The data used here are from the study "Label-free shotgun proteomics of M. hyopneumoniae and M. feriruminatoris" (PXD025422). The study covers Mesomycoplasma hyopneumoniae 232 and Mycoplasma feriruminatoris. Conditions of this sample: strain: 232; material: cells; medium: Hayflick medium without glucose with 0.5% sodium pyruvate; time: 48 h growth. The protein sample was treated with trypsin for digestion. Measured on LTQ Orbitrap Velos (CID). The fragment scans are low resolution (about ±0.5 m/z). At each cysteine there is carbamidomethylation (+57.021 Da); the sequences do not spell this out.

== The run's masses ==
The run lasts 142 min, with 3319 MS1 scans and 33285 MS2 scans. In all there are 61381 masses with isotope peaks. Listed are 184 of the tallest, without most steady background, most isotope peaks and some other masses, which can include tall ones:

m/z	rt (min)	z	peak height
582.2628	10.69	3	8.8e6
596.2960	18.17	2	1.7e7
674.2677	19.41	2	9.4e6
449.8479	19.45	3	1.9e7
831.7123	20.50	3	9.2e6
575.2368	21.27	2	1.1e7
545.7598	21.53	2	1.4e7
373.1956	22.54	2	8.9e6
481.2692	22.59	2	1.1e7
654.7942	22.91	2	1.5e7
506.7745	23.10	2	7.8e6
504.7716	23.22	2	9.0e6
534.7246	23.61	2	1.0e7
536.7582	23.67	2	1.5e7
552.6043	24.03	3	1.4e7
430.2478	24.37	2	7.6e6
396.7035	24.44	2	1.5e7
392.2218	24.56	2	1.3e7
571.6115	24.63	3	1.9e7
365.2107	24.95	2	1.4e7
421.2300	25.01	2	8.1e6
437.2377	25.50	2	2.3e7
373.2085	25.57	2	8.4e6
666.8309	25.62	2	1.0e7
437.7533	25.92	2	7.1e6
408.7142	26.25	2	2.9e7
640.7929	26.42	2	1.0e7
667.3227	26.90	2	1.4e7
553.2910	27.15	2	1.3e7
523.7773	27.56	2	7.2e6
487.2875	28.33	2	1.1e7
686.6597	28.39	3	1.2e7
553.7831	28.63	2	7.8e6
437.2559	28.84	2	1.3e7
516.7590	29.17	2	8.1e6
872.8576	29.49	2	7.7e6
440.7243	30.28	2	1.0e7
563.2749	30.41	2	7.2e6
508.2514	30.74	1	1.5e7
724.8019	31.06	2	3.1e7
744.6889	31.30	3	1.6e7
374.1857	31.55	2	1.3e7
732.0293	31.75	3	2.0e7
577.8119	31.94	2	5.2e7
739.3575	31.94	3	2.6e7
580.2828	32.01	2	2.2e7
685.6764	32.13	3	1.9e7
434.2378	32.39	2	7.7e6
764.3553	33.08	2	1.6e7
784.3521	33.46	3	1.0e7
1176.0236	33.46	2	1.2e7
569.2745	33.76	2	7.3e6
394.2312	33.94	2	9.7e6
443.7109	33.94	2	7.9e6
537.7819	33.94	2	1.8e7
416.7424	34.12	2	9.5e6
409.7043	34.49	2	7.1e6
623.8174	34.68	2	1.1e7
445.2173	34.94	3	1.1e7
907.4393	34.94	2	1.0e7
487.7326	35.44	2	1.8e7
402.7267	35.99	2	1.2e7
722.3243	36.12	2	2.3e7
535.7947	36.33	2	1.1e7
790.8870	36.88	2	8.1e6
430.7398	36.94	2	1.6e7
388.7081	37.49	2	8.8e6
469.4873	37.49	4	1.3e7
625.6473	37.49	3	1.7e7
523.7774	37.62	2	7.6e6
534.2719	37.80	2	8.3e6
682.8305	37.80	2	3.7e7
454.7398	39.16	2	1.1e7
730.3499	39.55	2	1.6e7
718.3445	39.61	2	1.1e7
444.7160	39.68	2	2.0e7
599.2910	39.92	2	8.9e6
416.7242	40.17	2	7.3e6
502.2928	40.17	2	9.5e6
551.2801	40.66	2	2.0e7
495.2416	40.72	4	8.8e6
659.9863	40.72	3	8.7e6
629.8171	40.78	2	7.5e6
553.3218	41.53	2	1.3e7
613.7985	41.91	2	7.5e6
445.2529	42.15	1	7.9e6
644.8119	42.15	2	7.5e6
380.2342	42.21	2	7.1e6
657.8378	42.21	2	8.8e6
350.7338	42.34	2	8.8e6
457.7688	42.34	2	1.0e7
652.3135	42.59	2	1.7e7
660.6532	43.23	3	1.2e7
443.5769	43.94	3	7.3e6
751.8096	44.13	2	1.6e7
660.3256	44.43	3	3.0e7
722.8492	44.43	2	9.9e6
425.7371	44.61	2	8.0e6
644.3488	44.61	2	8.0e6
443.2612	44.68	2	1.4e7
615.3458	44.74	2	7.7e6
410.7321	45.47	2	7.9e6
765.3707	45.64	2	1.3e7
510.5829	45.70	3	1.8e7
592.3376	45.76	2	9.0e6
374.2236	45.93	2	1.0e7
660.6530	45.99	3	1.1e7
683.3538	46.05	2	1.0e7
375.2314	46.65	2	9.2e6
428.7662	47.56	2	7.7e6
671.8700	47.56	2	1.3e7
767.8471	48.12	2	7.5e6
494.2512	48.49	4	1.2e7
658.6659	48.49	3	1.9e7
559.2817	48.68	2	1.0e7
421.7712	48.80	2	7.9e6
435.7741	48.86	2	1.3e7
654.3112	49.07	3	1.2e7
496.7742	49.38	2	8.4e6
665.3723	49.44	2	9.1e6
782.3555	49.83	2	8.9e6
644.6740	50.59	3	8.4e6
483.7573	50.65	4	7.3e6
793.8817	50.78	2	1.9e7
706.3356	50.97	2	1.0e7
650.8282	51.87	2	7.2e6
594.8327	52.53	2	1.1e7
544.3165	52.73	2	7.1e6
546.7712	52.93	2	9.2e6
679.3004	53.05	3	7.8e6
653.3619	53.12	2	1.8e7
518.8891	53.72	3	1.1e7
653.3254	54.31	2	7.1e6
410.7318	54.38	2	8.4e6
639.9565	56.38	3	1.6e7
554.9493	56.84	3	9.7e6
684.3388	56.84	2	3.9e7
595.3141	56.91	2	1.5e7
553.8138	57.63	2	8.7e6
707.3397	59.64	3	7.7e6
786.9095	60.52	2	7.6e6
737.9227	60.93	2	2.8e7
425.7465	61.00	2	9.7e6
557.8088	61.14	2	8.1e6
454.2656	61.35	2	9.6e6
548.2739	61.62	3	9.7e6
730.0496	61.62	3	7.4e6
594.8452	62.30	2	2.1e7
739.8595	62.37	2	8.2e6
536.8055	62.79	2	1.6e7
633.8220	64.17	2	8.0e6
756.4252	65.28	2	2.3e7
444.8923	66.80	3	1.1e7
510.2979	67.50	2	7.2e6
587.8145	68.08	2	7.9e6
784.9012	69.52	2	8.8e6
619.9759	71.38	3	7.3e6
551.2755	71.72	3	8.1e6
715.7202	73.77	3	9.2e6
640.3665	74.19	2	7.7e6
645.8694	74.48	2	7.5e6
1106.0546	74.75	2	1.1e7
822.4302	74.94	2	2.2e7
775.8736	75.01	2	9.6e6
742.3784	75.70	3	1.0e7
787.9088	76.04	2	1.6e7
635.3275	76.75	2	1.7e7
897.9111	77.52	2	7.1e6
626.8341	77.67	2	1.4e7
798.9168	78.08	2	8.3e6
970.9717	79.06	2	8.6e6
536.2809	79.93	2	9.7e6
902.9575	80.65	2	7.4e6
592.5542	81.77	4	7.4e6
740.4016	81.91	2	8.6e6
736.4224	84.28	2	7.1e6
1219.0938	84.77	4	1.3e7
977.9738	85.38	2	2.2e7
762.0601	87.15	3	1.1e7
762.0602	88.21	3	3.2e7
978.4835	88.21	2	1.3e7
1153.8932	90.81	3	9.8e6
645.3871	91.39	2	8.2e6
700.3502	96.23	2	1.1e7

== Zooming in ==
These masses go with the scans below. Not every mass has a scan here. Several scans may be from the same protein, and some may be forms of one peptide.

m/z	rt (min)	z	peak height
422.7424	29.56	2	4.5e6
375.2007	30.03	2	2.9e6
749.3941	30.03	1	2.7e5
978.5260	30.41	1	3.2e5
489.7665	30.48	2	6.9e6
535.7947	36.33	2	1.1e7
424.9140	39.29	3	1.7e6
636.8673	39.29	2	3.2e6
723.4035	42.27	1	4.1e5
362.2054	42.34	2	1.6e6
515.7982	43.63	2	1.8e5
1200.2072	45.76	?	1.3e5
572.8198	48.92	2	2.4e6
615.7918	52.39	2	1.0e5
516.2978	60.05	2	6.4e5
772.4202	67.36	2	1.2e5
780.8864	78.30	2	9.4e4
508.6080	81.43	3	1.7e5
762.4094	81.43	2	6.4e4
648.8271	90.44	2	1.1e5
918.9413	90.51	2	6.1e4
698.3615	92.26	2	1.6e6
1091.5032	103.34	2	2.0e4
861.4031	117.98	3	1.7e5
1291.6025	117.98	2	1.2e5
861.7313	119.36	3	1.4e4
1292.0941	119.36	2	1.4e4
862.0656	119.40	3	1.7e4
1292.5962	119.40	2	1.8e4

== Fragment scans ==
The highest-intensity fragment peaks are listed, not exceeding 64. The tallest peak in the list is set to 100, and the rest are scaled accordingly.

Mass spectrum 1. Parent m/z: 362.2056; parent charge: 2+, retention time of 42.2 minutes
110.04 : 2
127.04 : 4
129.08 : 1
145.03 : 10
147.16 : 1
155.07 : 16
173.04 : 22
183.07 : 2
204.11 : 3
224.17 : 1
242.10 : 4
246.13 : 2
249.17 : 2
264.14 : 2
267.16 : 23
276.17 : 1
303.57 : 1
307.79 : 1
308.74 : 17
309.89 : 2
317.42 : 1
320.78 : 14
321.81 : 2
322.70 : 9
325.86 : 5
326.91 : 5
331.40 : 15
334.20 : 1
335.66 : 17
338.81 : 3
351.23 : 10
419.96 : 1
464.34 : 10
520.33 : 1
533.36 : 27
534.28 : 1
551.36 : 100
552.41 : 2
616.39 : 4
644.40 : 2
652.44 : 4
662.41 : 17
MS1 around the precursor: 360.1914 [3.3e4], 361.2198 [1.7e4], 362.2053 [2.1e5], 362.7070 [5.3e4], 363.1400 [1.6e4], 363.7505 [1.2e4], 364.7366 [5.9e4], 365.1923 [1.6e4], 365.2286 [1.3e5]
Proposed peptide: ATSIFGK
Match confidence: almost certain
Protein: Dihydrolipoyl dehydrogenase (pdhD, Q600F1, Mesomycoplasma hyopneumoniae)
Identified fragments:
a2: 145.03
y1: 147.16
b2-H2O: 155.07
b2: 173.04
y2: 204.11
b3-H2O: 242.10
y5-H2O 2+: 267.16
y6 2+: 326.91
y3: 351.23
y4: 464.34
b5: 520.33
y5-H2O: 533.36
y5: 551.36
y5 iso1: 552.41
y6: 652.44

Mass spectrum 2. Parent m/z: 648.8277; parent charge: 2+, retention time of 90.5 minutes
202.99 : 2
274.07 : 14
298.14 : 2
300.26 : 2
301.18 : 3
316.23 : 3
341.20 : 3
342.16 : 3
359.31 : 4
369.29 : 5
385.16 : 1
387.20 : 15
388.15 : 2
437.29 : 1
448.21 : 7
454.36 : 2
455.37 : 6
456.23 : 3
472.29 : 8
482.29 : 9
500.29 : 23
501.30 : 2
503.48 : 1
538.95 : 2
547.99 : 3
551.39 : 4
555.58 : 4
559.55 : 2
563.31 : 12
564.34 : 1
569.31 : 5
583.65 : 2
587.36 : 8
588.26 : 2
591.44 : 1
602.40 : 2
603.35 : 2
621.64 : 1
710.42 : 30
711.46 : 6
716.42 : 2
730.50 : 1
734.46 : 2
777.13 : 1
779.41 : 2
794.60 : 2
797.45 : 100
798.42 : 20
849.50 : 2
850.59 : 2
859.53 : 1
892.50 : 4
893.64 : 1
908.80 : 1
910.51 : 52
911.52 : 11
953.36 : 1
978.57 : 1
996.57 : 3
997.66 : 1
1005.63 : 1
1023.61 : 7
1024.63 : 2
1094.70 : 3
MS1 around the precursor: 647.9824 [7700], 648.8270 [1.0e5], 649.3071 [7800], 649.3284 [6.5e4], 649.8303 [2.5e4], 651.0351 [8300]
Proposed peptide: SDALLSFDFGPK
Match confidence: almost certain
Protein: Dihydrolipoyl dehydrogenase (pdhD, Q600F1, Mesomycoplasma hyopneumoniae)
Identified fragments:
b2: 202.99
b3: 274.07
y3: 301.18
a4: 359.31
b4-H2O: 369.29
b4: 387.20
b4 iso1: 388.15
y4: 448.21
a5: 472.29
b5-H2O: 482.29
b5: 500.29
b5 iso1: 501.30
y10 2+: 547.99
y5: 563.31
y5 iso1: 564.34
b6-H2O: 569.31
b6: 587.36
b6 iso1: 588.26
y6: 710.42
y6 iso1: 711.46
b7-H2O: 716.42
b7: 734.46
y7-H2O: 779.41
y7: 797.45
y7 iso1: 798.42
y8-H2O: 892.50
y8-H2O iso1: 893.64
y8: 910.51
y8 iso1: 911.52
b9: 996.57
b9 iso1: 997.66
y9: 1023.61
y9 iso1: 1024.63
y10: 1094.70

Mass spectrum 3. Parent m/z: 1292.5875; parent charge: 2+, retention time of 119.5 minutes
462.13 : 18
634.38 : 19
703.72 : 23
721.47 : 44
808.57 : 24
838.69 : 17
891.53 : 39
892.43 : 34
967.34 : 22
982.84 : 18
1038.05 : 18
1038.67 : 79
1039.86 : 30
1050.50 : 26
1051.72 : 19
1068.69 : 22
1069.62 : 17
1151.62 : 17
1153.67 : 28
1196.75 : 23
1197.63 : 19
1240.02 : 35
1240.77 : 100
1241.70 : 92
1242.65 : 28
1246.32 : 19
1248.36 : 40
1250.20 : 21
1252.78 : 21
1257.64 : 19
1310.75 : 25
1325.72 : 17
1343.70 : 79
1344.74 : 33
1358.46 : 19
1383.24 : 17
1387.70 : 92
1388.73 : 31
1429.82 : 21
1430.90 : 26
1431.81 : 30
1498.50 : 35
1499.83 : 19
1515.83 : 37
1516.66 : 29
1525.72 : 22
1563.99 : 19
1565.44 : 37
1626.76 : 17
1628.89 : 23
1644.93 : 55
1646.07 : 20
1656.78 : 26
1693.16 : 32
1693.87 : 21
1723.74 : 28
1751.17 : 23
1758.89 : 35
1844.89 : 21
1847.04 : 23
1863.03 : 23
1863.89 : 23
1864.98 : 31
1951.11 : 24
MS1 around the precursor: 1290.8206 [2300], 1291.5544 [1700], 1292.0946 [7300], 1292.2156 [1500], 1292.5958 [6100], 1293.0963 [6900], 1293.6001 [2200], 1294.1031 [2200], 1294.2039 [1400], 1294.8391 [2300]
Proposed peptide: TAEVFDYLEQFSDFGLSGN[Deamidated]SDLK as its M+1 isotope
Match confidence: more likely than not
Alternatives: TAEVFDYLEQ[Deamidated]FSDFGLSGN[Deamidated]SDLK (less likely)
A deamidated peptide is hard to tell from a heavier isotope of the unmodified one.
Protein: Dihydrolipoyl dehydrogenase (pdhD, Q600F1, Mesomycoplasma hyopneumoniae)
Identified fragments, assuming the first:
y6: 634.38
y7: 721.47
b7-H2O: 808.57
y9: 891.53
y10: 1038.67
y10 iso1: 1039.86
b9-H2O: 1050.50
b9: 1068.69
b9 iso1: 1069.62
y11: 1153.67
b10: 1196.75
b10 iso1: 1197.63
y12: 1240.77
y12 iso1: 1241.70
b11-H2O: 1325.72
b11: 1343.70
b11 iso1: 1344.74
y13: 1387.70
y13 iso1: 1388.73
b12: 1430.90
y14: 1515.83
y14 iso1: 1516.66
y15-H2O: 1626.76
y15: 1644.93
y15 iso1: 1646.07
b16-H2O: 1844.89
b16: 1863.03
b16 iso1: 1863.89

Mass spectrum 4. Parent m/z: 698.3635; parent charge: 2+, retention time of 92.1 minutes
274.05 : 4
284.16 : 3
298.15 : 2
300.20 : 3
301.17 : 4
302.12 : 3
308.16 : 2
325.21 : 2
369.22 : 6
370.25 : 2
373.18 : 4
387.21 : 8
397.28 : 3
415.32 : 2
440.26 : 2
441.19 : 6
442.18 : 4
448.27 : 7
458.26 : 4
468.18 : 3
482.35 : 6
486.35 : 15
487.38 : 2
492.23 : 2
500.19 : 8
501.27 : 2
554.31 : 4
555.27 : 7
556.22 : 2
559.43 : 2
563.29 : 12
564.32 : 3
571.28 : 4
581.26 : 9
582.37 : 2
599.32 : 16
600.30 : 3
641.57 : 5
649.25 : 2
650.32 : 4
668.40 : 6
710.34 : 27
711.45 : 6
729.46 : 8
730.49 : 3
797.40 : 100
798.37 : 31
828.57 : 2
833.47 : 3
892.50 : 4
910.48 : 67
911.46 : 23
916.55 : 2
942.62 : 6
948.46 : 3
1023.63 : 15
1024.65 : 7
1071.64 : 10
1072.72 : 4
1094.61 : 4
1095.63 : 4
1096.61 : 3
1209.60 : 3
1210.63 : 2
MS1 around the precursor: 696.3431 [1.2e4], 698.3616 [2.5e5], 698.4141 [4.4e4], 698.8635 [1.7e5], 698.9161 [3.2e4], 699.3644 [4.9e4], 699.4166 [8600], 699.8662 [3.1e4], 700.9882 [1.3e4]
Relative to scan 2, the neutral mass is about 99.07 Da heavier. Recurring here: that scan's y3, y4, y5, y6, y7, y8, y9 and y10. Moved by the same mass: scan 2's b2 to 302.12 (b3 here), b3 to 373.18 (b4 here), b4 to 486.35 (b5 here), b5 to 599.32 (b6 here), b7 to 833.47 (b8 here).
Proposed peptide: VSDALLSFDFGPK
Match confidence: almost certain
Protein: Dihydrolipoyl dehydrogenase (pdhD, Q600F1, Mesomycoplasma hyopneumoniae)
Identified fragments:
y3: 301.17
b3: 302.12
b4: 373.18
y4: 448.27
a5: 458.26
b5-H2O: 468.18
b5: 486.35
b5 iso1: 487.38
y5: 563.29
y5 iso1: 564.32
b6-H2O: 581.26
b6-H2O iso1: 582.37
b6: 599.32
b6 iso1: 600.30
b7-H2O: 668.40
y6: 710.34
y6 iso1: 711.45
y7: 797.40
y7 iso1: 798.37
b8: 833.47
y8-H2O: 892.50
y8: 910.48
y8 iso1: 911.46
b9: 948.46
y9: 1023.63
y9 iso1: 1024.65
y10: 1094.61
b10: 1095.63
b10 iso1: 1096.61
y11: 1209.60
y11 iso1: 1210.63

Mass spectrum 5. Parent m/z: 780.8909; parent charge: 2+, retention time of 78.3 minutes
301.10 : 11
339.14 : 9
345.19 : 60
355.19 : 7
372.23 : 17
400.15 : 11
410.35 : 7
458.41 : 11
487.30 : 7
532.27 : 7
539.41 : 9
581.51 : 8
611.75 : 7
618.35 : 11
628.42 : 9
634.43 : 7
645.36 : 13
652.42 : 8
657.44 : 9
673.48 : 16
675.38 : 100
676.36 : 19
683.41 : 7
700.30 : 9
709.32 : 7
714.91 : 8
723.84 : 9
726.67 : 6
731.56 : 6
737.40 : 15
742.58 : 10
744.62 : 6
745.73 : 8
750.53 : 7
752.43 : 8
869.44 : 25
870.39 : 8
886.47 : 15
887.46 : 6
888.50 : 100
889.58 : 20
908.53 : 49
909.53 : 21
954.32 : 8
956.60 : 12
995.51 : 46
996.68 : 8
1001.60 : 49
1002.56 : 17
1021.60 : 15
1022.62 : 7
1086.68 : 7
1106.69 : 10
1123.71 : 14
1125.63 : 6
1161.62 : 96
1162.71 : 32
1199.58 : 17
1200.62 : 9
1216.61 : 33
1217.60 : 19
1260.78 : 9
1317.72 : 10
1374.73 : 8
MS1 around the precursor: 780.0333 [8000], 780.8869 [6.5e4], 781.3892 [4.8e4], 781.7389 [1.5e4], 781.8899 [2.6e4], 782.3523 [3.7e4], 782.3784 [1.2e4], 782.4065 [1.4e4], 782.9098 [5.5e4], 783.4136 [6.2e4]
Proposed peptide: WGGVCLNVGCIPTK
Match confidence: almost certain
Protein: Dihydrolipoyl dehydrogenase (pdhD, Q600F1, Mesomycoplasma hyopneumoniae)
Identified fragments:
b3: 301.10
y3: 345.19
a4: 372.23
b4: 400.15
y4: 458.41
a5: 532.27
y10 2+: 581.51
y5: 618.35
a6: 645.36
y6-H2O: 657.44
b6: 673.48
y6: 675.38
y6 iso1: 676.36
b8-NH3: 869.44
b8-NH3 iso1: 870.39
b8: 886.47
b8 iso1: 887.46
y8: 888.50
y8 iso1: 889.58
y9: 1001.60
y9 iso1: 1002.56
y10: 1161.62
y10 iso1: 1162.71
b11-NH3: 1199.58
b11-NH3 iso1: 1200.62
b11: 1216.61
b11 iso1: 1217.60
y11: 1260.78
y12: 1317.72
y13: 1374.73

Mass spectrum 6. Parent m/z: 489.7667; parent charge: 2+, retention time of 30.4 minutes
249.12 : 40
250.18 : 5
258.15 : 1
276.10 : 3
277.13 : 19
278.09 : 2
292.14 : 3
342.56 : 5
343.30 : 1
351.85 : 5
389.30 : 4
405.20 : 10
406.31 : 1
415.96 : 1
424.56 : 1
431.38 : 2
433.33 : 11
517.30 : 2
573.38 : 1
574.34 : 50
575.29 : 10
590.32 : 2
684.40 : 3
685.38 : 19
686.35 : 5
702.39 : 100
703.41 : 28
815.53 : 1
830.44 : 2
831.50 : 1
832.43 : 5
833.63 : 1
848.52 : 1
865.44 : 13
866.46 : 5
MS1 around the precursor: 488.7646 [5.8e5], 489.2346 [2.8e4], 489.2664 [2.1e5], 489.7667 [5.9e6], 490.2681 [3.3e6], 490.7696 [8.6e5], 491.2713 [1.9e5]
Proposed peptide: IYQGQIEK
Match confidence: almost certain
Protein: Dihydrolipoyl dehydrogenase (pdhD, Q600F1, Mesomycoplasma hyopneumoniae)
Identified fragments:
a2: 249.12
y2: 276.10
b2: 277.13
y6 2+: 351.85
y3: 389.30
b3: 405.20
b3 iso1: 406.31
y7 2+: 433.33
y5: 574.34
y5 iso1: 575.29
b5: 590.32
y6-H2O: 684.40
b6-H2O or y6-NH3: 685.38
y6: 702.39
b6: 703.41
b7: 832.43
b7 iso1: 833.63
y7: 865.44
y7 iso1: 866.46

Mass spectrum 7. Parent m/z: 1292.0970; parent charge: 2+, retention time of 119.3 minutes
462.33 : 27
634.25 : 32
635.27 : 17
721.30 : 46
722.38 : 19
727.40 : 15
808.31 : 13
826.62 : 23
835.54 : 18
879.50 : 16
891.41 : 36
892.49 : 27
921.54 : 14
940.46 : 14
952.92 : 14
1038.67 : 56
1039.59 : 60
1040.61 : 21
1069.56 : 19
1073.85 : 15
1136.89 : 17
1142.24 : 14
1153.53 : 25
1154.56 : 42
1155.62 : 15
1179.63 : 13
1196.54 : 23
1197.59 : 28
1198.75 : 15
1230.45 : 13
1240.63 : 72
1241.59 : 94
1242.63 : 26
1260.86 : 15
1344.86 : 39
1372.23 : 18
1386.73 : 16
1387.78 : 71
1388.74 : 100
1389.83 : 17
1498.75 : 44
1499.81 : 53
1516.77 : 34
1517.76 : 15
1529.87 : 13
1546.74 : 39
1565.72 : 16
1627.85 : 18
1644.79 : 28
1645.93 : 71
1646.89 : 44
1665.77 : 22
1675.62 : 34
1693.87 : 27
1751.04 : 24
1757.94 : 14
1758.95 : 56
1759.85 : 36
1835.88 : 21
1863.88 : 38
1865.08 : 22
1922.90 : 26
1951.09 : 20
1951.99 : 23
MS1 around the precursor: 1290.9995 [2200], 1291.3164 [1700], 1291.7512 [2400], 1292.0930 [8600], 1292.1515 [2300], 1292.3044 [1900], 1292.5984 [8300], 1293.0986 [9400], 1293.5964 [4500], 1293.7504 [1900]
Proposed peptide: TAEVFDYLEQFSDFGLSGN[Deamidated]SDLK
Match confidence: highly likely
Protein: Dihydrolipoyl dehydrogenase (pdhD, Q600F1, Mesomycoplasma hyopneumoniae)
Identified fragments:
y4: 462.33
y6: 634.25
y7: 721.30
y7 iso1: 722.38
b7-H2O: 808.31
b7: 826.62
y16 2+: 879.50
y9: 891.41
b8-H2O: 921.54
y10: 1038.67
y11: 1153.53
b10-NH3: 1179.63
b10: 1196.54
y12: 1240.63
y22 2+: 1241.59
y13: 1387.78
y15-NH3: 1627.85
y15: 1644.79
y16: 1757.94

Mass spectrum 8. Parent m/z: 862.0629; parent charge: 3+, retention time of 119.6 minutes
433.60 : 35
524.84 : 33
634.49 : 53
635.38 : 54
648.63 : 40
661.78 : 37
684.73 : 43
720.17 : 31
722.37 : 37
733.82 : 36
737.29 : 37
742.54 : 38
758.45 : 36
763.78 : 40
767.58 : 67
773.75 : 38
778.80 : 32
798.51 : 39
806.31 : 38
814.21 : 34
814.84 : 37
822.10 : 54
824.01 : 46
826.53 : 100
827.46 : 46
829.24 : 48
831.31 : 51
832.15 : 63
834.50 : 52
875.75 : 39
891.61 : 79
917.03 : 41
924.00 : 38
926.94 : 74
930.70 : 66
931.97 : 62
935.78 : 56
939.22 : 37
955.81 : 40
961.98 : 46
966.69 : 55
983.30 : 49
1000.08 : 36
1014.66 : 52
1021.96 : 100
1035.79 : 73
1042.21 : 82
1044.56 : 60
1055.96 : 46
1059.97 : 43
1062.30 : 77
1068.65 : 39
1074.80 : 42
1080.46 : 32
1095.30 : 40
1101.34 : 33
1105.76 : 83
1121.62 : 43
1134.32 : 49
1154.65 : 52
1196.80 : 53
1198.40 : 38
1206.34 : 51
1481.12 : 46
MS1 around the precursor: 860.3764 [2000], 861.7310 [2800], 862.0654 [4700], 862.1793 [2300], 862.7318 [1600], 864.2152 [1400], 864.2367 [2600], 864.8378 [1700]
Proposed peptide: TAEVFDYLEQFSDFGLSGN[Deamidated]SDLK as its M+1 isotope
Match confidence: less likely
Protein: Dihydrolipoyl dehydrogenase (pdhD, Q600F1, Mesomycoplasma hyopneumoniae), if the peptide is right
Identified fragments:
y6: 634.49
y14 2+: 758.45
b13 2+: 773.75
b7: 826.53
b7 iso1: 827.46
y8: 834.50
b15 2+: 875.75
y9: 891.61
b16 2+: 931.97
b9: 1068.65
y21 2+: 1206.34

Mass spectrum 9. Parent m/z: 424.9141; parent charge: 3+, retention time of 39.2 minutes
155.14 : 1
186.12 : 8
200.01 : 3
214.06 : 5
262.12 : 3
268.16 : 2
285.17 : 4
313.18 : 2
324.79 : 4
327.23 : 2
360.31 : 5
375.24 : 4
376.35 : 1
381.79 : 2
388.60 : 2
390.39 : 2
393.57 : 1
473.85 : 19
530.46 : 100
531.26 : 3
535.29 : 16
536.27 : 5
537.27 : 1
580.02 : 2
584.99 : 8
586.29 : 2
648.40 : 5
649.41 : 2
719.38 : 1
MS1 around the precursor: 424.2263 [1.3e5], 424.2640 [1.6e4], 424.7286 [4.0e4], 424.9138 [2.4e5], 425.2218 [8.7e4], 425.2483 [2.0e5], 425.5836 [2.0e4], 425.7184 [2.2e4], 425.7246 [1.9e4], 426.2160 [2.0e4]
Proposed peptide: NVILATGSVDRK
Match confidence: highly likely
Protein: Dihydrolipoyl dehydrogenase (pdhD, Q600F1, Mesomycoplasma hyopneumoniae)
Identified fragments:
a2: 186.12
b2: 214.06
y2-H2O: 285.17
b3: 327.23
y7 2+: 381.79
y9 2+: 473.85
y10 2+: 530.46

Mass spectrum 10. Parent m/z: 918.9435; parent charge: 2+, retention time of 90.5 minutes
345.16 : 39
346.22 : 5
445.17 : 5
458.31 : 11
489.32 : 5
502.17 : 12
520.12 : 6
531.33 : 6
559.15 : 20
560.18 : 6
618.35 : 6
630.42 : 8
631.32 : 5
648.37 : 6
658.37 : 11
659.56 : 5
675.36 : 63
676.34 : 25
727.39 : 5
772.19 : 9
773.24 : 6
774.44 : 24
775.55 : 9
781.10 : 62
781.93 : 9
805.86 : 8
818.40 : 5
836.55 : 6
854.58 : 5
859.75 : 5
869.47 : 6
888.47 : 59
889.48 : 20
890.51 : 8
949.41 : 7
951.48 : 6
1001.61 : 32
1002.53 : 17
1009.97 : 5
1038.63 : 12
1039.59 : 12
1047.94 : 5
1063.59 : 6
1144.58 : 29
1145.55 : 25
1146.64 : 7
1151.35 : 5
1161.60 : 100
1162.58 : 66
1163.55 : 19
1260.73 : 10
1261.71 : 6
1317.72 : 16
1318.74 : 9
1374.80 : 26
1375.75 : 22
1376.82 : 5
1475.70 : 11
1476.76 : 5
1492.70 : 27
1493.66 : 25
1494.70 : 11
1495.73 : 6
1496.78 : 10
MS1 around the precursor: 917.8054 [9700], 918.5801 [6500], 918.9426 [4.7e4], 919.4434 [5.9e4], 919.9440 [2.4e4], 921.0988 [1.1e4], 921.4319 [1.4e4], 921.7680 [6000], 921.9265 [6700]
Against scan 5, this peptide measures about 276.11 Da heavier. Shared peaks include scan 5's y5, y6, y8, y9, y10, y11, y12 and y13. Shifted by that mass: that scan's b4 to 676.34 (b6 here), b6 to 949.41 (b8 here), b11 to 1492.70 (b13 here).
Proposed peptide: EFWGGVCLNVGCIPTK
Match confidence: almost certain
Protein: Dihydrolipoyl dehydrogenase (pdhD, Q600F1, Mesomycoplasma hyopneumoniae)
Identified fragments:
y3: 345.16
b3-H2O: 445.17
y4: 458.31
b4-H2O: 502.17
b4: 520.12
b5-H2O: 559.15
b5-H2O iso1: 560.18
y5: 618.35
a6: 648.37
b6-H2O or y6-NH3: 658.37
y6: 675.36
b6: 676.34
y7: 774.44
y7 iso1: 775.55
y14 2+: 781.10
b7-H2O: 818.40
b7: 836.55
y15 2+: 854.58
y8: 888.47
y8 iso1: 889.48
b8: 949.41
y9: 1001.61
y9 iso1: 1002.53
b9: 1063.59
b10-H2O or y10-NH3: 1144.58
y10: 1161.60
y11: 1260.73
y11 iso1: 1261.71
y12: 1317.72
y12 iso1: 1318.74
y13: 1374.80
y13 iso1: 1375.75
b13-NH3: 1475.70
b13-NH3 iso1: 1476.76
b13: 1492.70
b13 iso1: 1493.66

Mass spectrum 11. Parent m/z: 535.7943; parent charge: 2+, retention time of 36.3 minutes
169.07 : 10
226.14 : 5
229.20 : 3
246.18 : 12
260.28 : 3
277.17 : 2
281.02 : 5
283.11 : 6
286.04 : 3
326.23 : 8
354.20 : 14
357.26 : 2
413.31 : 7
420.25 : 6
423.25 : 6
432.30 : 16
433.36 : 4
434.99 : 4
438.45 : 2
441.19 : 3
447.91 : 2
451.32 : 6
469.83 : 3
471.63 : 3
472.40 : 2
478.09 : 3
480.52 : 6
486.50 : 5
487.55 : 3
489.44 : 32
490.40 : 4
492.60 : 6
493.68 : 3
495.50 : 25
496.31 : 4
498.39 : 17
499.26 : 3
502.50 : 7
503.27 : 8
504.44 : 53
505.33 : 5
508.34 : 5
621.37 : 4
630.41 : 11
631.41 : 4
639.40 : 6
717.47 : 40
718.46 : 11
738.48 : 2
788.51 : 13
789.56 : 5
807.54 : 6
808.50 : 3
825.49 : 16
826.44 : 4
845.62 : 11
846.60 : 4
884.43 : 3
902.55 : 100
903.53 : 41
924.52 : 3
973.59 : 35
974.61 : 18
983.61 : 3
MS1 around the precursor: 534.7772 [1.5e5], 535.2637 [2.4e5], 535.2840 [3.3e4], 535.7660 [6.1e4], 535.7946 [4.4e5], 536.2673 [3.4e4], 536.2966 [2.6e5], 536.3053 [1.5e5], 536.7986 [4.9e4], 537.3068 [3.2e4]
Proposed peptide: PAGGASVVGEVK
Match confidence: almost certain
Protein: Dihydrolipoyl dehydrogenase (pdhD, Q600F1, Mesomycoplasma hyopneumoniae)
Identified fragments:
b2: 169.07
b3: 226.14
y2-NH3: 229.20
y2: 246.18
b4: 283.11
a5: 326.23
b5: 354.20
y3-H2O: 357.26
a6: 413.31
y4: 432.30
y4 iso1: 433.36
b6: 441.19
b8-H2O: 621.37
y6: 630.41
y6 iso1: 631.41
b8: 639.40
y7: 717.47
y7 iso1: 718.46
y8: 788.51
y8 iso1: 789.56
b10-H2O: 807.54
b10-H2O iso1: 808.50
b10: 825.49
b10 iso1: 826.44
y9: 845.62
y9 iso1: 846.60
y10-H2O: 884.43
y10: 902.55
y10 iso1: 903.53
b11: 924.52
y11: 973.59
y11 iso1: 974.61

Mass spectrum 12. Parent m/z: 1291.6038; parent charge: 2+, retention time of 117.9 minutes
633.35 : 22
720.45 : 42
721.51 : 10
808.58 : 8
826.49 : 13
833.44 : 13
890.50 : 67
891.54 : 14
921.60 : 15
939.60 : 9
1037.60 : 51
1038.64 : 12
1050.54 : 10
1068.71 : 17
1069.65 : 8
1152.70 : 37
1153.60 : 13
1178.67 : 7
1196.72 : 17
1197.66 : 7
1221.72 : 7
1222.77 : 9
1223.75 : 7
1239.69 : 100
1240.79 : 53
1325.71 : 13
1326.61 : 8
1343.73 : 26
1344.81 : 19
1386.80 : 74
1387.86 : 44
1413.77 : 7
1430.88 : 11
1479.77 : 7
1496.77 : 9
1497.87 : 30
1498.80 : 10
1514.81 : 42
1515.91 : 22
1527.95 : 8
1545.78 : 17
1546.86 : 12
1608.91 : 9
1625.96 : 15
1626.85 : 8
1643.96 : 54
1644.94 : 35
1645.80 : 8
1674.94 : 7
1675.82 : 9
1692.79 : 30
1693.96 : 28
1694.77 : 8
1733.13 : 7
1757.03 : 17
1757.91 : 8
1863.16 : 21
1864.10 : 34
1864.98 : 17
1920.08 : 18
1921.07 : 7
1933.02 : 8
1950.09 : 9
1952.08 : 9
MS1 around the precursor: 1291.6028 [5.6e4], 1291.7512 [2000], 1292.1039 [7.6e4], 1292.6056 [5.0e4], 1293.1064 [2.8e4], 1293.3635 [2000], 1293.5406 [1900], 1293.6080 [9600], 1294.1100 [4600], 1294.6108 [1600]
Proposed peptide: TAEVFDYLEQFSDFGLSGNSDLK
Match confidence: almost certain
Protein: Dihydrolipoyl dehydrogenase (pdhD, Q600F1, Mesomycoplasma hyopneumoniae)
Identified fragments:
y6: 633.35
y7: 720.45
y7 iso1: 721.51
b7-H2O: 808.58
b7: 826.49
y8: 833.44
y9: 890.50
y9 iso1: 891.54
b8-H2O: 921.60
b8: 939.60
y10: 1037.60
y10 iso1: 1038.64
b9-H2O: 1050.54
b9: 1068.71
b9 iso1: 1069.65
y11: 1152.70
y11 iso1: 1153.60
b10-H2O: 1178.67
b10: 1196.72
b10 iso1: 1197.66
y12-H2O: 1221.72
y12: 1239.69
y12 iso1: 1240.79
b11-H2O: 1325.71
b11: 1343.73
b11 iso1: 1344.81
y13: 1386.80
y13 iso1: 1387.86
b12-NH3: 1413.77
b12: 1430.88
y14-H2O: 1496.77
y14: 1514.81
y14 iso1: 1515.91
b13-H2O: 1527.95
b13: 1545.78
b13 iso1: 1546.86
y15: 1643.96
y15 iso1: 1644.94
b14-H2O: 1674.94
b14-NH3: 1675.82
b14: 1692.79
b14 iso1: 1693.96
y16: 1757.03
y16 iso1: 1757.91
b16: 1863.16
y17: 1920.08
y17 iso1: 1921.07
b17-NH3: 1933.02
b17: 1950.09

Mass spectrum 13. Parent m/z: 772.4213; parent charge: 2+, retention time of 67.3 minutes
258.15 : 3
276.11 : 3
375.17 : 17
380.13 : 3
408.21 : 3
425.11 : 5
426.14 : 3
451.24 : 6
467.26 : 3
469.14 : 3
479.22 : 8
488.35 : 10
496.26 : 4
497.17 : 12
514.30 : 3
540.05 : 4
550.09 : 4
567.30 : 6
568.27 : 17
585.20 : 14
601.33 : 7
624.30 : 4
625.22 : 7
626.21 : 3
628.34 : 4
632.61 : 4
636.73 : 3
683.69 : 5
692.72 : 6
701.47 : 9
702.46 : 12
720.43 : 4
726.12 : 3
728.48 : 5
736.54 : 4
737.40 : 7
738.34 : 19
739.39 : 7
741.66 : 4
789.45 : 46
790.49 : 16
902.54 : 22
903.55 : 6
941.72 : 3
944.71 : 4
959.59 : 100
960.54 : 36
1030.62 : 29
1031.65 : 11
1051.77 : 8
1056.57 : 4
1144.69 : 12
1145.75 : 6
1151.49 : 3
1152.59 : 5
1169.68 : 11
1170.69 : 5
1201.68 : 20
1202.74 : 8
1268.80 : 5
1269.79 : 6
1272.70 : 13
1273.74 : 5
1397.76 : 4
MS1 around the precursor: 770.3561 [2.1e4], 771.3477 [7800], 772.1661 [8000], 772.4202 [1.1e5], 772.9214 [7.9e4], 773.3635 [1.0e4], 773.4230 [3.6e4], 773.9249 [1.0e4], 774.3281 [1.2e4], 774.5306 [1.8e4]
Proposed peptide: AAEAGNAGLSTLIVEK
Match confidence: almost certain
Protein: Dihydrolipoyl dehydrogenase (pdhD, Q600F1, Mesomycoplasma hyopneumoniae)
Identified fragments:
y2-H2O: 258.15
y2: 276.11
y3: 375.17
y4: 488.35
b6-H2O: 496.26
b6-NH3: 497.17
b6: 514.30
b7-H2O: 567.30
b7-NH3: 568.27
b7: 585.20
b8-H2O: 624.30
b8-NH3: 625.22
b8-NH3 iso1: 626.21
y14 2+: 701.47
y6: 702.46
b9-H2O: 737.40
b9-NH3: 738.34
b9-NH3 iso1: 739.39
y7: 789.45
y7 iso1: 790.49
y8: 902.54
y8 iso1: 903.55
y9: 959.59
y9 iso1: 960.54
y10: 1030.62
y10 iso1: 1031.65
b12: 1056.57
y11: 1144.69
y11 iso1: 1145.75
b13-NH3: 1152.59
b13: 1169.68
b13 iso1: 1170.69
y12: 1201.68
y12 iso1: 1202.74
b14: 1268.80
y13: 1272.70
y13 iso1: 1273.74
b15: 1397.76

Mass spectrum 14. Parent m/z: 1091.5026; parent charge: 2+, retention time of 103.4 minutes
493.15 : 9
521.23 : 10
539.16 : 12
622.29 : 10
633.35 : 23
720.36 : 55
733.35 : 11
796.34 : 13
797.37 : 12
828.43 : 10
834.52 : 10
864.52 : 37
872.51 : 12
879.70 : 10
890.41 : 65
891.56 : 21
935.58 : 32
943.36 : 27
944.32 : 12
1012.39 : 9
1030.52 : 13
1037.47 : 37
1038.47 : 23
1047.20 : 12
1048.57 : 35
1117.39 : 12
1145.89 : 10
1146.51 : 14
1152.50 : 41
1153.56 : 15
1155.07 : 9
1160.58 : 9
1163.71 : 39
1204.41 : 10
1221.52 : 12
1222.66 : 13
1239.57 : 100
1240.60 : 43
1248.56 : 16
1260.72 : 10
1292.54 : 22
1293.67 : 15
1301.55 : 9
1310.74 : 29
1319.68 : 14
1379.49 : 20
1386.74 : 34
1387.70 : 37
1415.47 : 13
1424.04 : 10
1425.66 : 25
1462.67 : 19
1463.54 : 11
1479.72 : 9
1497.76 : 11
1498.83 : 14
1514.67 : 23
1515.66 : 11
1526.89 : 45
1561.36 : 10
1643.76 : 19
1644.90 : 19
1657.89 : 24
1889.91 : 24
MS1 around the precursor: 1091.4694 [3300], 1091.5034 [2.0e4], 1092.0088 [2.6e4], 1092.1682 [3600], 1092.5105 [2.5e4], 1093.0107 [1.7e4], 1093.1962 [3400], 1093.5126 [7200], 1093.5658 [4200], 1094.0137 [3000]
Against scan 12, the neutral mass is about 400.20 Da lighter. The peaks in common include that scan's y7, y9, y10, y11, y12, y13, y14 and y15. Shifted by that mass: that scan's b8 to 539.16 (b4 here), b10 to 796.34 (b6 here), b11 to 943.36 (b7 here), b12 to 1030.52 (b8 here), b14 to 1292.54 (b10 here).
Proposed peptide: FDYLEQFSDFGLSGNSDLK
Match confidence: almost certain
Protein: Dihydrolipoyl dehydrogenase (pdhD, Q600F1, Mesomycoplasma hyopneumoniae)
Identified fragments:
b4-H2O: 521.23
b4: 539.16
y6: 633.35
y7: 720.36
b6: 796.34
y9: 890.41
y9 iso1: 891.56
b7: 943.36
b7 iso1: 944.32
b8-H2O: 1012.39
b8: 1030.52
y10: 1037.47
y10 iso1: 1038.47
y11: 1152.50
y11 iso1: 1153.56
y12-H2O: 1221.52
y12: 1239.57
y12 iso1: 1240.60
b10: 1292.54
b10 iso1: 1293.67
y13: 1386.74
y13 iso1: 1387.70
b12: 1462.67
b12 iso1: 1463.54
y14: 1514.67
y14 iso1: 1515.66
y15: 1643.76
y15 iso1: 1644.90

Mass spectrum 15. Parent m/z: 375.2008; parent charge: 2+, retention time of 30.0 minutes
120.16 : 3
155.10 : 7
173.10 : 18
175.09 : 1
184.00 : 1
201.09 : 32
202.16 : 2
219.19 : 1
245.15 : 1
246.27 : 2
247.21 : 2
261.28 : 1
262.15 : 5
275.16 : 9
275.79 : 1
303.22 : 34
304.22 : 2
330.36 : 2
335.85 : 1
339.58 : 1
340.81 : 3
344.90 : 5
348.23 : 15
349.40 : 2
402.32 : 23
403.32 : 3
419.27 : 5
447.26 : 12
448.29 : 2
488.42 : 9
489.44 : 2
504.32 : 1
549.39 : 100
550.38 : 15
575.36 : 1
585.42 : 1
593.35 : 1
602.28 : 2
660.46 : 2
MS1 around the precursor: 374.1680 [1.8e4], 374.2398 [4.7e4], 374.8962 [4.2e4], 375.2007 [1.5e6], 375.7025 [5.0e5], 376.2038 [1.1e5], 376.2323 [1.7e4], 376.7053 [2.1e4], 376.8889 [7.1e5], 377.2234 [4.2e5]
Proposed peptide: AEFVGAR
Match confidence: almost certain
Protein: Dihydrolipoyl dehydrogenase (pdhD, Q600F1, Mesomycoplasma hyopneumoniae)
Identified fragments:
imm F: 120.16
a2: 173.10
b2: 201.09
y5 2+: 275.16
y3: 303.22
b3: 348.23
y4: 402.32
y4 iso1: 403.32
a4: 419.27
b4: 447.26
b4 iso1: 448.29
y5: 549.39
y5 iso1: 550.38

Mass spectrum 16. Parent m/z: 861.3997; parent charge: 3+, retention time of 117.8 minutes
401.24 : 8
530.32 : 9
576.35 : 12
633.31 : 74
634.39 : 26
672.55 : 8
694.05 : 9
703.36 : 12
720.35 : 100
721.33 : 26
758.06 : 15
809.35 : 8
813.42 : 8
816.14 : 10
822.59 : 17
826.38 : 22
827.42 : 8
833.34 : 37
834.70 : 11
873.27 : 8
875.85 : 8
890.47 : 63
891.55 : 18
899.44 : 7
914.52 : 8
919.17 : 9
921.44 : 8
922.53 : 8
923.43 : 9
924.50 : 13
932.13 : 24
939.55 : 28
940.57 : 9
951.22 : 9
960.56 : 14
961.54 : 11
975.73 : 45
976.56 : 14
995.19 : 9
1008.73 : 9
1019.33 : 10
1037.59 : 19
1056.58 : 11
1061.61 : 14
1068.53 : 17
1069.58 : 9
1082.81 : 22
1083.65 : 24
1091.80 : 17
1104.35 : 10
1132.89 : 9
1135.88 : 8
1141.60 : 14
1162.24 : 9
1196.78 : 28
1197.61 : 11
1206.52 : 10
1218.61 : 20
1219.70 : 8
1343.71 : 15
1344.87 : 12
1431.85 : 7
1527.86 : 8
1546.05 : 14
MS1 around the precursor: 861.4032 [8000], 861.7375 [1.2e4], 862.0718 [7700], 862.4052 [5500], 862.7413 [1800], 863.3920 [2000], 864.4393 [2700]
Same neutral mass as scan 12, at another charge and at about the same time. Shared peaks include that scan's b8, b9, b11, y6, y7, y8, y9 and y10.
Proposed peptide: TAEVFDYLEQFSDFGLSGNSDLK
Match confidence: almost certain
Protein: Dihydrolipoyl dehydrogenase (pdhD, Q600F1, Mesomycoplasma hyopneumoniae)
Identified fragments:
b4: 401.24
b5-H2O: 530.32
y5: 576.35
y6: 633.31
y6 iso1: 634.39
b11 2+: 672.55
y13 2+: 694.05
y7-NH3: 703.36
y7: 720.35
y7 iso1: 721.33
y14 2+: 758.06
y15-H2O 2+: 813.42
y15 2+: 822.59
b7: 826.38
b7 iso1: 827.42
y8: 833.34
b15 2+: 875.85
y9: 890.47
y9 iso1: 891.55
b8-H2O: 921.44
b16 2+: 932.13
b8: 939.55
b8 iso1: 940.57
y17 2+: 960.56
b17 2+: 975.73
b18-H2O 2+: 995.19
y10: 1037.59
b9: 1068.53
b9 iso1: 1069.58
y19 2+: 1091.80
b21 2+: 1162.24
y21-H2O 2+ or b10: 1196.78
b22 2+: 1218.61
b11: 1343.71
b11 iso1: 1344.87

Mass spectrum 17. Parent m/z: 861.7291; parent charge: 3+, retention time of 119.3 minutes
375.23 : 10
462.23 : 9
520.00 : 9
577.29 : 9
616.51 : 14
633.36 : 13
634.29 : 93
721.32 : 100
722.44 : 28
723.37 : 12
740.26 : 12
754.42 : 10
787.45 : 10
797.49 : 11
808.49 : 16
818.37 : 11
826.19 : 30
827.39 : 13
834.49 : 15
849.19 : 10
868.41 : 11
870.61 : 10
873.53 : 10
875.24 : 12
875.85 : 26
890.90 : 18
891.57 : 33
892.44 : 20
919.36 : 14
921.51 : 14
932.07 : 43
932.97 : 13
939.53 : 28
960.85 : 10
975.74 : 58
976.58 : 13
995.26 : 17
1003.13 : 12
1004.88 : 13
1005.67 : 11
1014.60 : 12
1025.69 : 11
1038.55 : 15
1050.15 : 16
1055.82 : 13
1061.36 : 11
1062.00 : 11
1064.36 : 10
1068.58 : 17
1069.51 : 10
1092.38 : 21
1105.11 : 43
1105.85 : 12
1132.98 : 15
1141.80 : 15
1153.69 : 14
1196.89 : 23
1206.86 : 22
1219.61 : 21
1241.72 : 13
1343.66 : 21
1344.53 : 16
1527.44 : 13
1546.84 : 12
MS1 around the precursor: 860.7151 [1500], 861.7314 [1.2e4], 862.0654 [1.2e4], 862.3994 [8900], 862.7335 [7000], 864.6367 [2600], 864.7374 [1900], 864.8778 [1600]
Same neutral mass as scan 7, in a different charge state and at about the same time. Recurring here: scan 7's y4, y6, y7, y9, y10 and y22 2+.
Proposed peptide: TAEVFDYLEQFSDFGLSGN[Deamidated]SDLK
Match confidence: highly likely
Protein: Dihydrolipoyl dehydrogenase (pdhD, Q600F1, Mesomycoplasma hyopneumoniae)
Identified fragments:
y3: 375.23
y4: 462.23
y10 2+: 520.00
y5: 577.29
y6: 634.29
y7: 721.32
y7 iso1: 722.44
b7-H2O: 808.49
y8: 834.49
y9-H2O: 873.53
b15 2+: 875.85
y9: 891.57
y9 iso1: 892.44
b8-H2O: 921.51
b16 2+: 932.07
b8: 939.53
b17 2+: 975.74
y10: 1038.55
b9: 1068.58
b9 iso1: 1069.51
y19 2+: 1092.38
b20 2+: 1105.11
y20 2+: 1141.80
y11 or b21-H2O 2+: 1153.69
y22 2+: 1241.72
b11: 1343.66
b11 iso1: 1344.53

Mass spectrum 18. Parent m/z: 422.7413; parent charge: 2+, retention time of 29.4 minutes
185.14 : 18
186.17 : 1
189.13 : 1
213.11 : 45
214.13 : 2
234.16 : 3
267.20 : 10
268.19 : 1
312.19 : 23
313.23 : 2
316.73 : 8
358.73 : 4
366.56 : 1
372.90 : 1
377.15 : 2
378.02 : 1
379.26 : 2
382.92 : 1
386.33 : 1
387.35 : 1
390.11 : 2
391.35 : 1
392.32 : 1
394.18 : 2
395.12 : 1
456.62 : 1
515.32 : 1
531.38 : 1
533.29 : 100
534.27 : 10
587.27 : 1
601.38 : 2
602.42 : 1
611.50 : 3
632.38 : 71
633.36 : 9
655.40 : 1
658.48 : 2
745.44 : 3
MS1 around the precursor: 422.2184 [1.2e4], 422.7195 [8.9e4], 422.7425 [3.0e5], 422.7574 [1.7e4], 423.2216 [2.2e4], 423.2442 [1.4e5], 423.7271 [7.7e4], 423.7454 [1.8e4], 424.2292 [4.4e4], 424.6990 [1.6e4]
Proposed peptide: VLVPSDSK
Match confidence: more likely than not
Protein: Dihydrolipoyl dehydrogenase (pdhD, Q600F1, Mesomycoplasma hyopneumoniae), if the peptide is right
Identified fragments:
a2: 185.14
b2: 213.11
y2: 234.16
y5 2+: 267.20
b3: 312.19
y6 2+: 316.73
y5: 533.29
y5 iso1: 534.27
b6: 611.50
y6: 632.38
y6 iso1: 633.36
y7: 745.44

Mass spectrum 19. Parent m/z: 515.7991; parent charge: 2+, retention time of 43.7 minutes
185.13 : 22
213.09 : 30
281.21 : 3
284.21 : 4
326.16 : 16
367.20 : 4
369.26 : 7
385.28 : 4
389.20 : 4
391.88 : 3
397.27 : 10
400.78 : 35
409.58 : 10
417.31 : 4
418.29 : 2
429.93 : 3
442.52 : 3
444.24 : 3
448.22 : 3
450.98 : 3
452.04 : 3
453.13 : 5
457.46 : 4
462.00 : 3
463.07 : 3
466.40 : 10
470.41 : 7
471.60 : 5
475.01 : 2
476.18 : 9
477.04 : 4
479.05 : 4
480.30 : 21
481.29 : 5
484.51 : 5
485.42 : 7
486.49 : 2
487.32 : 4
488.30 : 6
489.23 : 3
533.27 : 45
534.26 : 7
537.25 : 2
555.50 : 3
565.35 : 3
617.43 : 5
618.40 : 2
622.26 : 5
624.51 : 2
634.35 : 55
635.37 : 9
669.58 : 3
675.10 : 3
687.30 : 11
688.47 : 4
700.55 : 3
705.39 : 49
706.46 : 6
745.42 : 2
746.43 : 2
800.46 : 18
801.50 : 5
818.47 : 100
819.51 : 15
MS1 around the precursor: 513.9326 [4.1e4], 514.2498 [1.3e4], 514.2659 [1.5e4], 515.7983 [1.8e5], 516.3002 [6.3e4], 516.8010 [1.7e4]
Proposed peptide: VILATGSVDR
Match confidence: almost certain
Protein: Dihydrolipoyl dehydrogenase (pdhD, Q600F1, Mesomycoplasma hyopneumoniae)
Identified fragments:
a2: 185.13
b2: 213.09
b3: 326.16
a4: 369.26
y3: 389.20
b4: 397.27
y8-H2O 2+: 400.78
y8 2+: 409.58
y9 2+: 466.40
y4: 476.18
y4 iso1: 477.04
b5-H2O: 480.30
b5-H2O iso1: 481.29
y5: 533.27
y5 iso1: 534.26
b6-H2O: 537.25
y6: 634.35
y6 iso1: 635.37
y7-H2O: 687.30
y7-H2O iso1: 688.47
y7: 705.39
y7 iso1: 706.46
y8-H2O: 800.46
y8: 818.47
y8 iso1: 819.51

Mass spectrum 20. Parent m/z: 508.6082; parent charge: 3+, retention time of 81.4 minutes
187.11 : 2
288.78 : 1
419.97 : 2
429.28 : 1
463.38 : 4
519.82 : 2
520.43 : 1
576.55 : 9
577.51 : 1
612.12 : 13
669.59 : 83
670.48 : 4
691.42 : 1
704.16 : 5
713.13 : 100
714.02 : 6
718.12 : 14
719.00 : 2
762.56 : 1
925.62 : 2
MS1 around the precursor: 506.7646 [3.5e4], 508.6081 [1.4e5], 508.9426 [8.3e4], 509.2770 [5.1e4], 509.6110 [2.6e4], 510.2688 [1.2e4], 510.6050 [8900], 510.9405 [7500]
Proposed peptide: VSDALLSFDFGPKK
Match confidence: almost certain
Protein: Dihydrolipoyl dehydrogenase (pdhD, Q600F1, Mesomycoplasma hyopneumoniae)
Identified fragments:
b2: 187.11
y4: 429.28
y8 2+: 463.38
y9 2+: 519.82
y10 2+: 576.55
y11 2+: 612.12
y12 2+: 669.59
y6: 691.42
y13 2+: 713.13

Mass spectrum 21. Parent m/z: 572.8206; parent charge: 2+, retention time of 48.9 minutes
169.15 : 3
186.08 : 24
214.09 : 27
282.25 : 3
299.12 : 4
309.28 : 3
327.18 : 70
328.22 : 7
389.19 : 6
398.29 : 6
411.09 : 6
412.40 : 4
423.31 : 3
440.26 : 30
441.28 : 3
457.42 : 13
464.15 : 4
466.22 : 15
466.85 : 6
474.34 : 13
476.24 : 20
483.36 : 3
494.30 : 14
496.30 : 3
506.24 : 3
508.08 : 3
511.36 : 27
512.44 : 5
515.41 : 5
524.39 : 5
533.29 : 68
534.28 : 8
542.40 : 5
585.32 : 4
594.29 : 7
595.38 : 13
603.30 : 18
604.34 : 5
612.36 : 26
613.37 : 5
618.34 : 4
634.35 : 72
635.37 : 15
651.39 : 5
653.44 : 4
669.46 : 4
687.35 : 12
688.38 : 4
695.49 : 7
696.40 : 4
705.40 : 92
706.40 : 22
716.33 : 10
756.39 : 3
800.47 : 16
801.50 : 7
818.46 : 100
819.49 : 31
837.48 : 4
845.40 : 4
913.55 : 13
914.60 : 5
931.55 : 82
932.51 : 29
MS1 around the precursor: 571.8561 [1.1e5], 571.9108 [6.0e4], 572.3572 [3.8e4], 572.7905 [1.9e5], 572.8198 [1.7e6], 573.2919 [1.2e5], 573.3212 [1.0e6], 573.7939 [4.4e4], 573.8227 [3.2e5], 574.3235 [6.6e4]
Against scan 19, the neutral mass is about 114.04 Da heavier. Recurring here: that scan's y3, y4, y5, y6, y7, y8 and y9 2+. Shifted by that mass: scan 19's b2 to 327.18 (b3 here), b3 to 440.26 (b4 here), b4 to 511.36 (b5 here).
Proposed peptide: NVILATGSVDR
Match confidence: almost certain
Protein: Dihydrolipoyl dehydrogenase (pdhD, Q600F1, Mesomycoplasma hyopneumoniae)
Identified fragments:
a2: 186.08
b2: 214.09
b3-H2O: 309.28
b3: 327.18
y3: 389.19
a4: 412.40
b4-NH3: 423.31
b4: 440.26
b4 iso1: 441.28
y9-H2O 2+: 457.42
y9 2+: 466.22
y4: 476.24
a5: 483.36
b5-NH3: 494.30
b5: 511.36
b5 iso1: 512.44
y5: 533.29
y5 iso1: 534.28
b6-H2O: 594.29
b6-NH3: 595.38
b6: 612.36
b6 iso1: 613.37
y6: 634.35
y6 iso1: 635.37
b7-H2O: 651.39
b7: 669.46
y7-H2O: 687.35
y7: 705.40
y7 iso1: 706.40
b8: 756.39
y8-H2O: 800.47
y8: 818.46
y8 iso1: 819.49
b9-H2O: 837.48
y9-H2O: 913.55
y9: 931.55
y9 iso1: 932.51

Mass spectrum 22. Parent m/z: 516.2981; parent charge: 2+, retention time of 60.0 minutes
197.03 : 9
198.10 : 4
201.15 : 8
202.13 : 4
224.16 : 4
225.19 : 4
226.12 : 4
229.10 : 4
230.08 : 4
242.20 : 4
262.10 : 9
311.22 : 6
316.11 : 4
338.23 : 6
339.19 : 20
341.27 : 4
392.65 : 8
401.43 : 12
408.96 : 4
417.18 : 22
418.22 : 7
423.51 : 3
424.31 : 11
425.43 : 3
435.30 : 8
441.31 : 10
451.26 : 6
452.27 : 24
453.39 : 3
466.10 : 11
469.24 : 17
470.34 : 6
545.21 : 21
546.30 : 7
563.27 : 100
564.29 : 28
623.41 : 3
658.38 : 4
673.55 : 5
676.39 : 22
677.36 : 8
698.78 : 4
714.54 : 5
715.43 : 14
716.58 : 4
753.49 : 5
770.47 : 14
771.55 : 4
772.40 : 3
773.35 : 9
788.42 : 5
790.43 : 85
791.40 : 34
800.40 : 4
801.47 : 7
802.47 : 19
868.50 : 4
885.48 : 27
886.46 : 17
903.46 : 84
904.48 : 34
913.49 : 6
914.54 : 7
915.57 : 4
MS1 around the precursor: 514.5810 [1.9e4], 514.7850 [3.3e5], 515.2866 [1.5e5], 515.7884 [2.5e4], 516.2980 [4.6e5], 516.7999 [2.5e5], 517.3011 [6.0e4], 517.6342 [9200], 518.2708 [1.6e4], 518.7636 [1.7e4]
Proposed peptide: KLNLPGFDK
Match confidence: almost certain
Protein: Dihydrolipoyl dehydrogenase (pdhD, Q600F1, Mesomycoplasma hyopneumoniae)
Identified fragments:
b2-H2O: 224.16
b2-NH3: 225.19
b2: 242.20
y2: 262.10
b3-H2O: 338.23
b3-NH3: 339.19
a4: 441.31
b4-H2O: 451.26
b4-NH3 or y8 2+: 452.27
y4: 466.10
b4: 469.24
b4 iso1: 470.34
y5-H2O: 545.21
y5: 563.27
y5 iso1: 564.29
b6: 623.41
y6-H2O: 658.38
y6: 676.39
y6 iso1: 677.36
b7-NH3: 753.49
b7: 770.47
b7 iso1: 771.55
y7-NH3: 773.35
y7: 790.43
y7 iso1: 791.40
b8-NH3: 868.50
b8: 885.48
y8: 903.46
y8 iso1: 904.48

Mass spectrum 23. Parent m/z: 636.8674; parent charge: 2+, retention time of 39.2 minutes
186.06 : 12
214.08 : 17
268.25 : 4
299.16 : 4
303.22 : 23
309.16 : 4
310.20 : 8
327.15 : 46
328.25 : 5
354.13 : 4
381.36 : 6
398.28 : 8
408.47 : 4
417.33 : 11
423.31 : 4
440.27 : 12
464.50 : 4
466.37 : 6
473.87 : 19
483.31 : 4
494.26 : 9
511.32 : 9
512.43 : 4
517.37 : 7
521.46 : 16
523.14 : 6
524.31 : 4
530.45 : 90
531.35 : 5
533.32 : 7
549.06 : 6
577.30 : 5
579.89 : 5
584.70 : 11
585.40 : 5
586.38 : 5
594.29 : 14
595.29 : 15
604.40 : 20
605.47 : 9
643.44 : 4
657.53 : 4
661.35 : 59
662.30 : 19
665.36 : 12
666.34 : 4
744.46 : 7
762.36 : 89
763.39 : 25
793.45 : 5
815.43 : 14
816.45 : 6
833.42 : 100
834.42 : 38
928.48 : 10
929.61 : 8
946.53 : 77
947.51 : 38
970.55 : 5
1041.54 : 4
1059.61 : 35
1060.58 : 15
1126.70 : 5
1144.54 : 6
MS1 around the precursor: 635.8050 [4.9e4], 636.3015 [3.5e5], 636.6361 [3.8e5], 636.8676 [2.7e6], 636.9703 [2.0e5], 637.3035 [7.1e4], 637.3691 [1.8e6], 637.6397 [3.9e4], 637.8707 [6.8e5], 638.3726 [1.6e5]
The same neutral mass as scan 9, at another charge and at about the same time. Recurring here: scan 9's b2, b3, y9 2+ and y10 2+.
Proposed peptide: NVILATGSVDRK
Match confidence: almost certain
Protein: Dihydrolipoyl dehydrogenase (pdhD, Q600F1, Mesomycoplasma hyopneumoniae)
Identified fragments:
a2: 186.06
b2: 214.08
a3: 299.16
y2: 303.22
b3-H2O: 309.16
b3-NH3: 310.20
b3: 327.15
y8 2+: 417.33
b4-NH3: 423.31
b4: 440.27
y9 2+: 473.87
a5: 483.31
b5-NH3: 494.26
b5: 511.32
y4: 517.37
y10-H2O 2+: 521.46
y10 2+: 530.45
y11 2+: 579.89
b6-H2O: 594.29
b6-NH3: 595.29
y5: 604.40
y5 iso1: 605.47
y6-H2O: 643.44
y6: 661.35
y6 iso1: 662.30
y7-H2O: 744.46
y7: 762.36
y7 iso1: 763.39
y8-H2O: 815.43
y8: 833.42
y8 iso1: 834.42
y9-H2O: 928.48
y9: 946.53
y9 iso1: 947.51
b10: 970.55
y10-H2O: 1041.54
y10: 1059.61
y10 iso1: 1060.58
b11: 1126.70

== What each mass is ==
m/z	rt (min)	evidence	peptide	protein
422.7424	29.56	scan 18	VLVPSDSK (uncertain)	pdhD, if the peptide is right
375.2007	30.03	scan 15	AEFVGAR	pdhD
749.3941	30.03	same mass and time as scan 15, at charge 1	AEFVGAR	pdhD
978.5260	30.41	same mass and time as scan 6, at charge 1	IYQGQIEK	pdhD
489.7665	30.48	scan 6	IYQGQIEK	pdhD
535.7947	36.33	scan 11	PAGGASVVGEVK	pdhD
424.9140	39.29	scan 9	NVILATGSVDRK	pdhD
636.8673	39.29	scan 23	NVILATGSVDRK	pdhD
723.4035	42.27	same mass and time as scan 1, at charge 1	ATSIFGK	pdhD
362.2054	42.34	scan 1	ATSIFGK	pdhD
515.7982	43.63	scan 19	VILATGSVDR	pdhD
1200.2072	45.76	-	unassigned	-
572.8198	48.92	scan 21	NVILATGSVDR	pdhD
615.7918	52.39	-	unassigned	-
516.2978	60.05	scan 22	KLNLPGFDK	pdhD
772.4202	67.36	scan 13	AAEAGNAGLSTLIVEK	pdhD
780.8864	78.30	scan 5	WGGVCLNVGCIPTK	pdhD
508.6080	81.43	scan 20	VSDALLSFDFGPKK	pdhD
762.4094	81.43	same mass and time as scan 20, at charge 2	VSDALLSFDFGPKK	pdhD
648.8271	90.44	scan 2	SDALLSFDFGPK	pdhD
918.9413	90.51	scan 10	EFWGGVCLNVGCIPTK	pdhD
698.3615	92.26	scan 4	VSDALLSFDFGPK	pdhD
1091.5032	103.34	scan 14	FDYLEQFSDFGLSGNSDLK	pdhD
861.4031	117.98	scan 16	TAEVFDYLEQFSDFGLSGNSDLK	pdhD
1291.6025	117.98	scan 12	TAEVFDYLEQFSDFGLSGNSDLK	pdhD
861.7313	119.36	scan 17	TAEVFDYLEQFSDFGLSGN[Deamidated]SDLK	pdhD
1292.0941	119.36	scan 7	TAEVFDYLEQFSDFGLSGN[Deamidated]SDLK	pdhD
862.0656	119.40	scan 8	TAEVFDYLEQFSDFGLSGN[Deamidated]SDLK as its M+1 isotope (only a guess)	pdhD, if the peptide is right
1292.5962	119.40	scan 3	TAEVFDYLEQFSDFGLSGN[Deamidated]SDLK as its M+1 isotope (uncertain)	pdhD

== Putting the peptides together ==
- Scans 1, 2, 3, 4, 5, 6, 7, 9, 10, 11, 12, 13, 14, 15, 16, 17, 19, 20, 21, 22 and 23: 16 peptides of Dihydrolipoyl dehydrogenase (pdhD, Q600F1, Mesomycoplasma hyopneumoniae). These scans cover residues 96-121, 152-159, 176-207, 212-234, 264-277 and 290-309 of its 615 residues. Scans 8 and 18 may belong here too.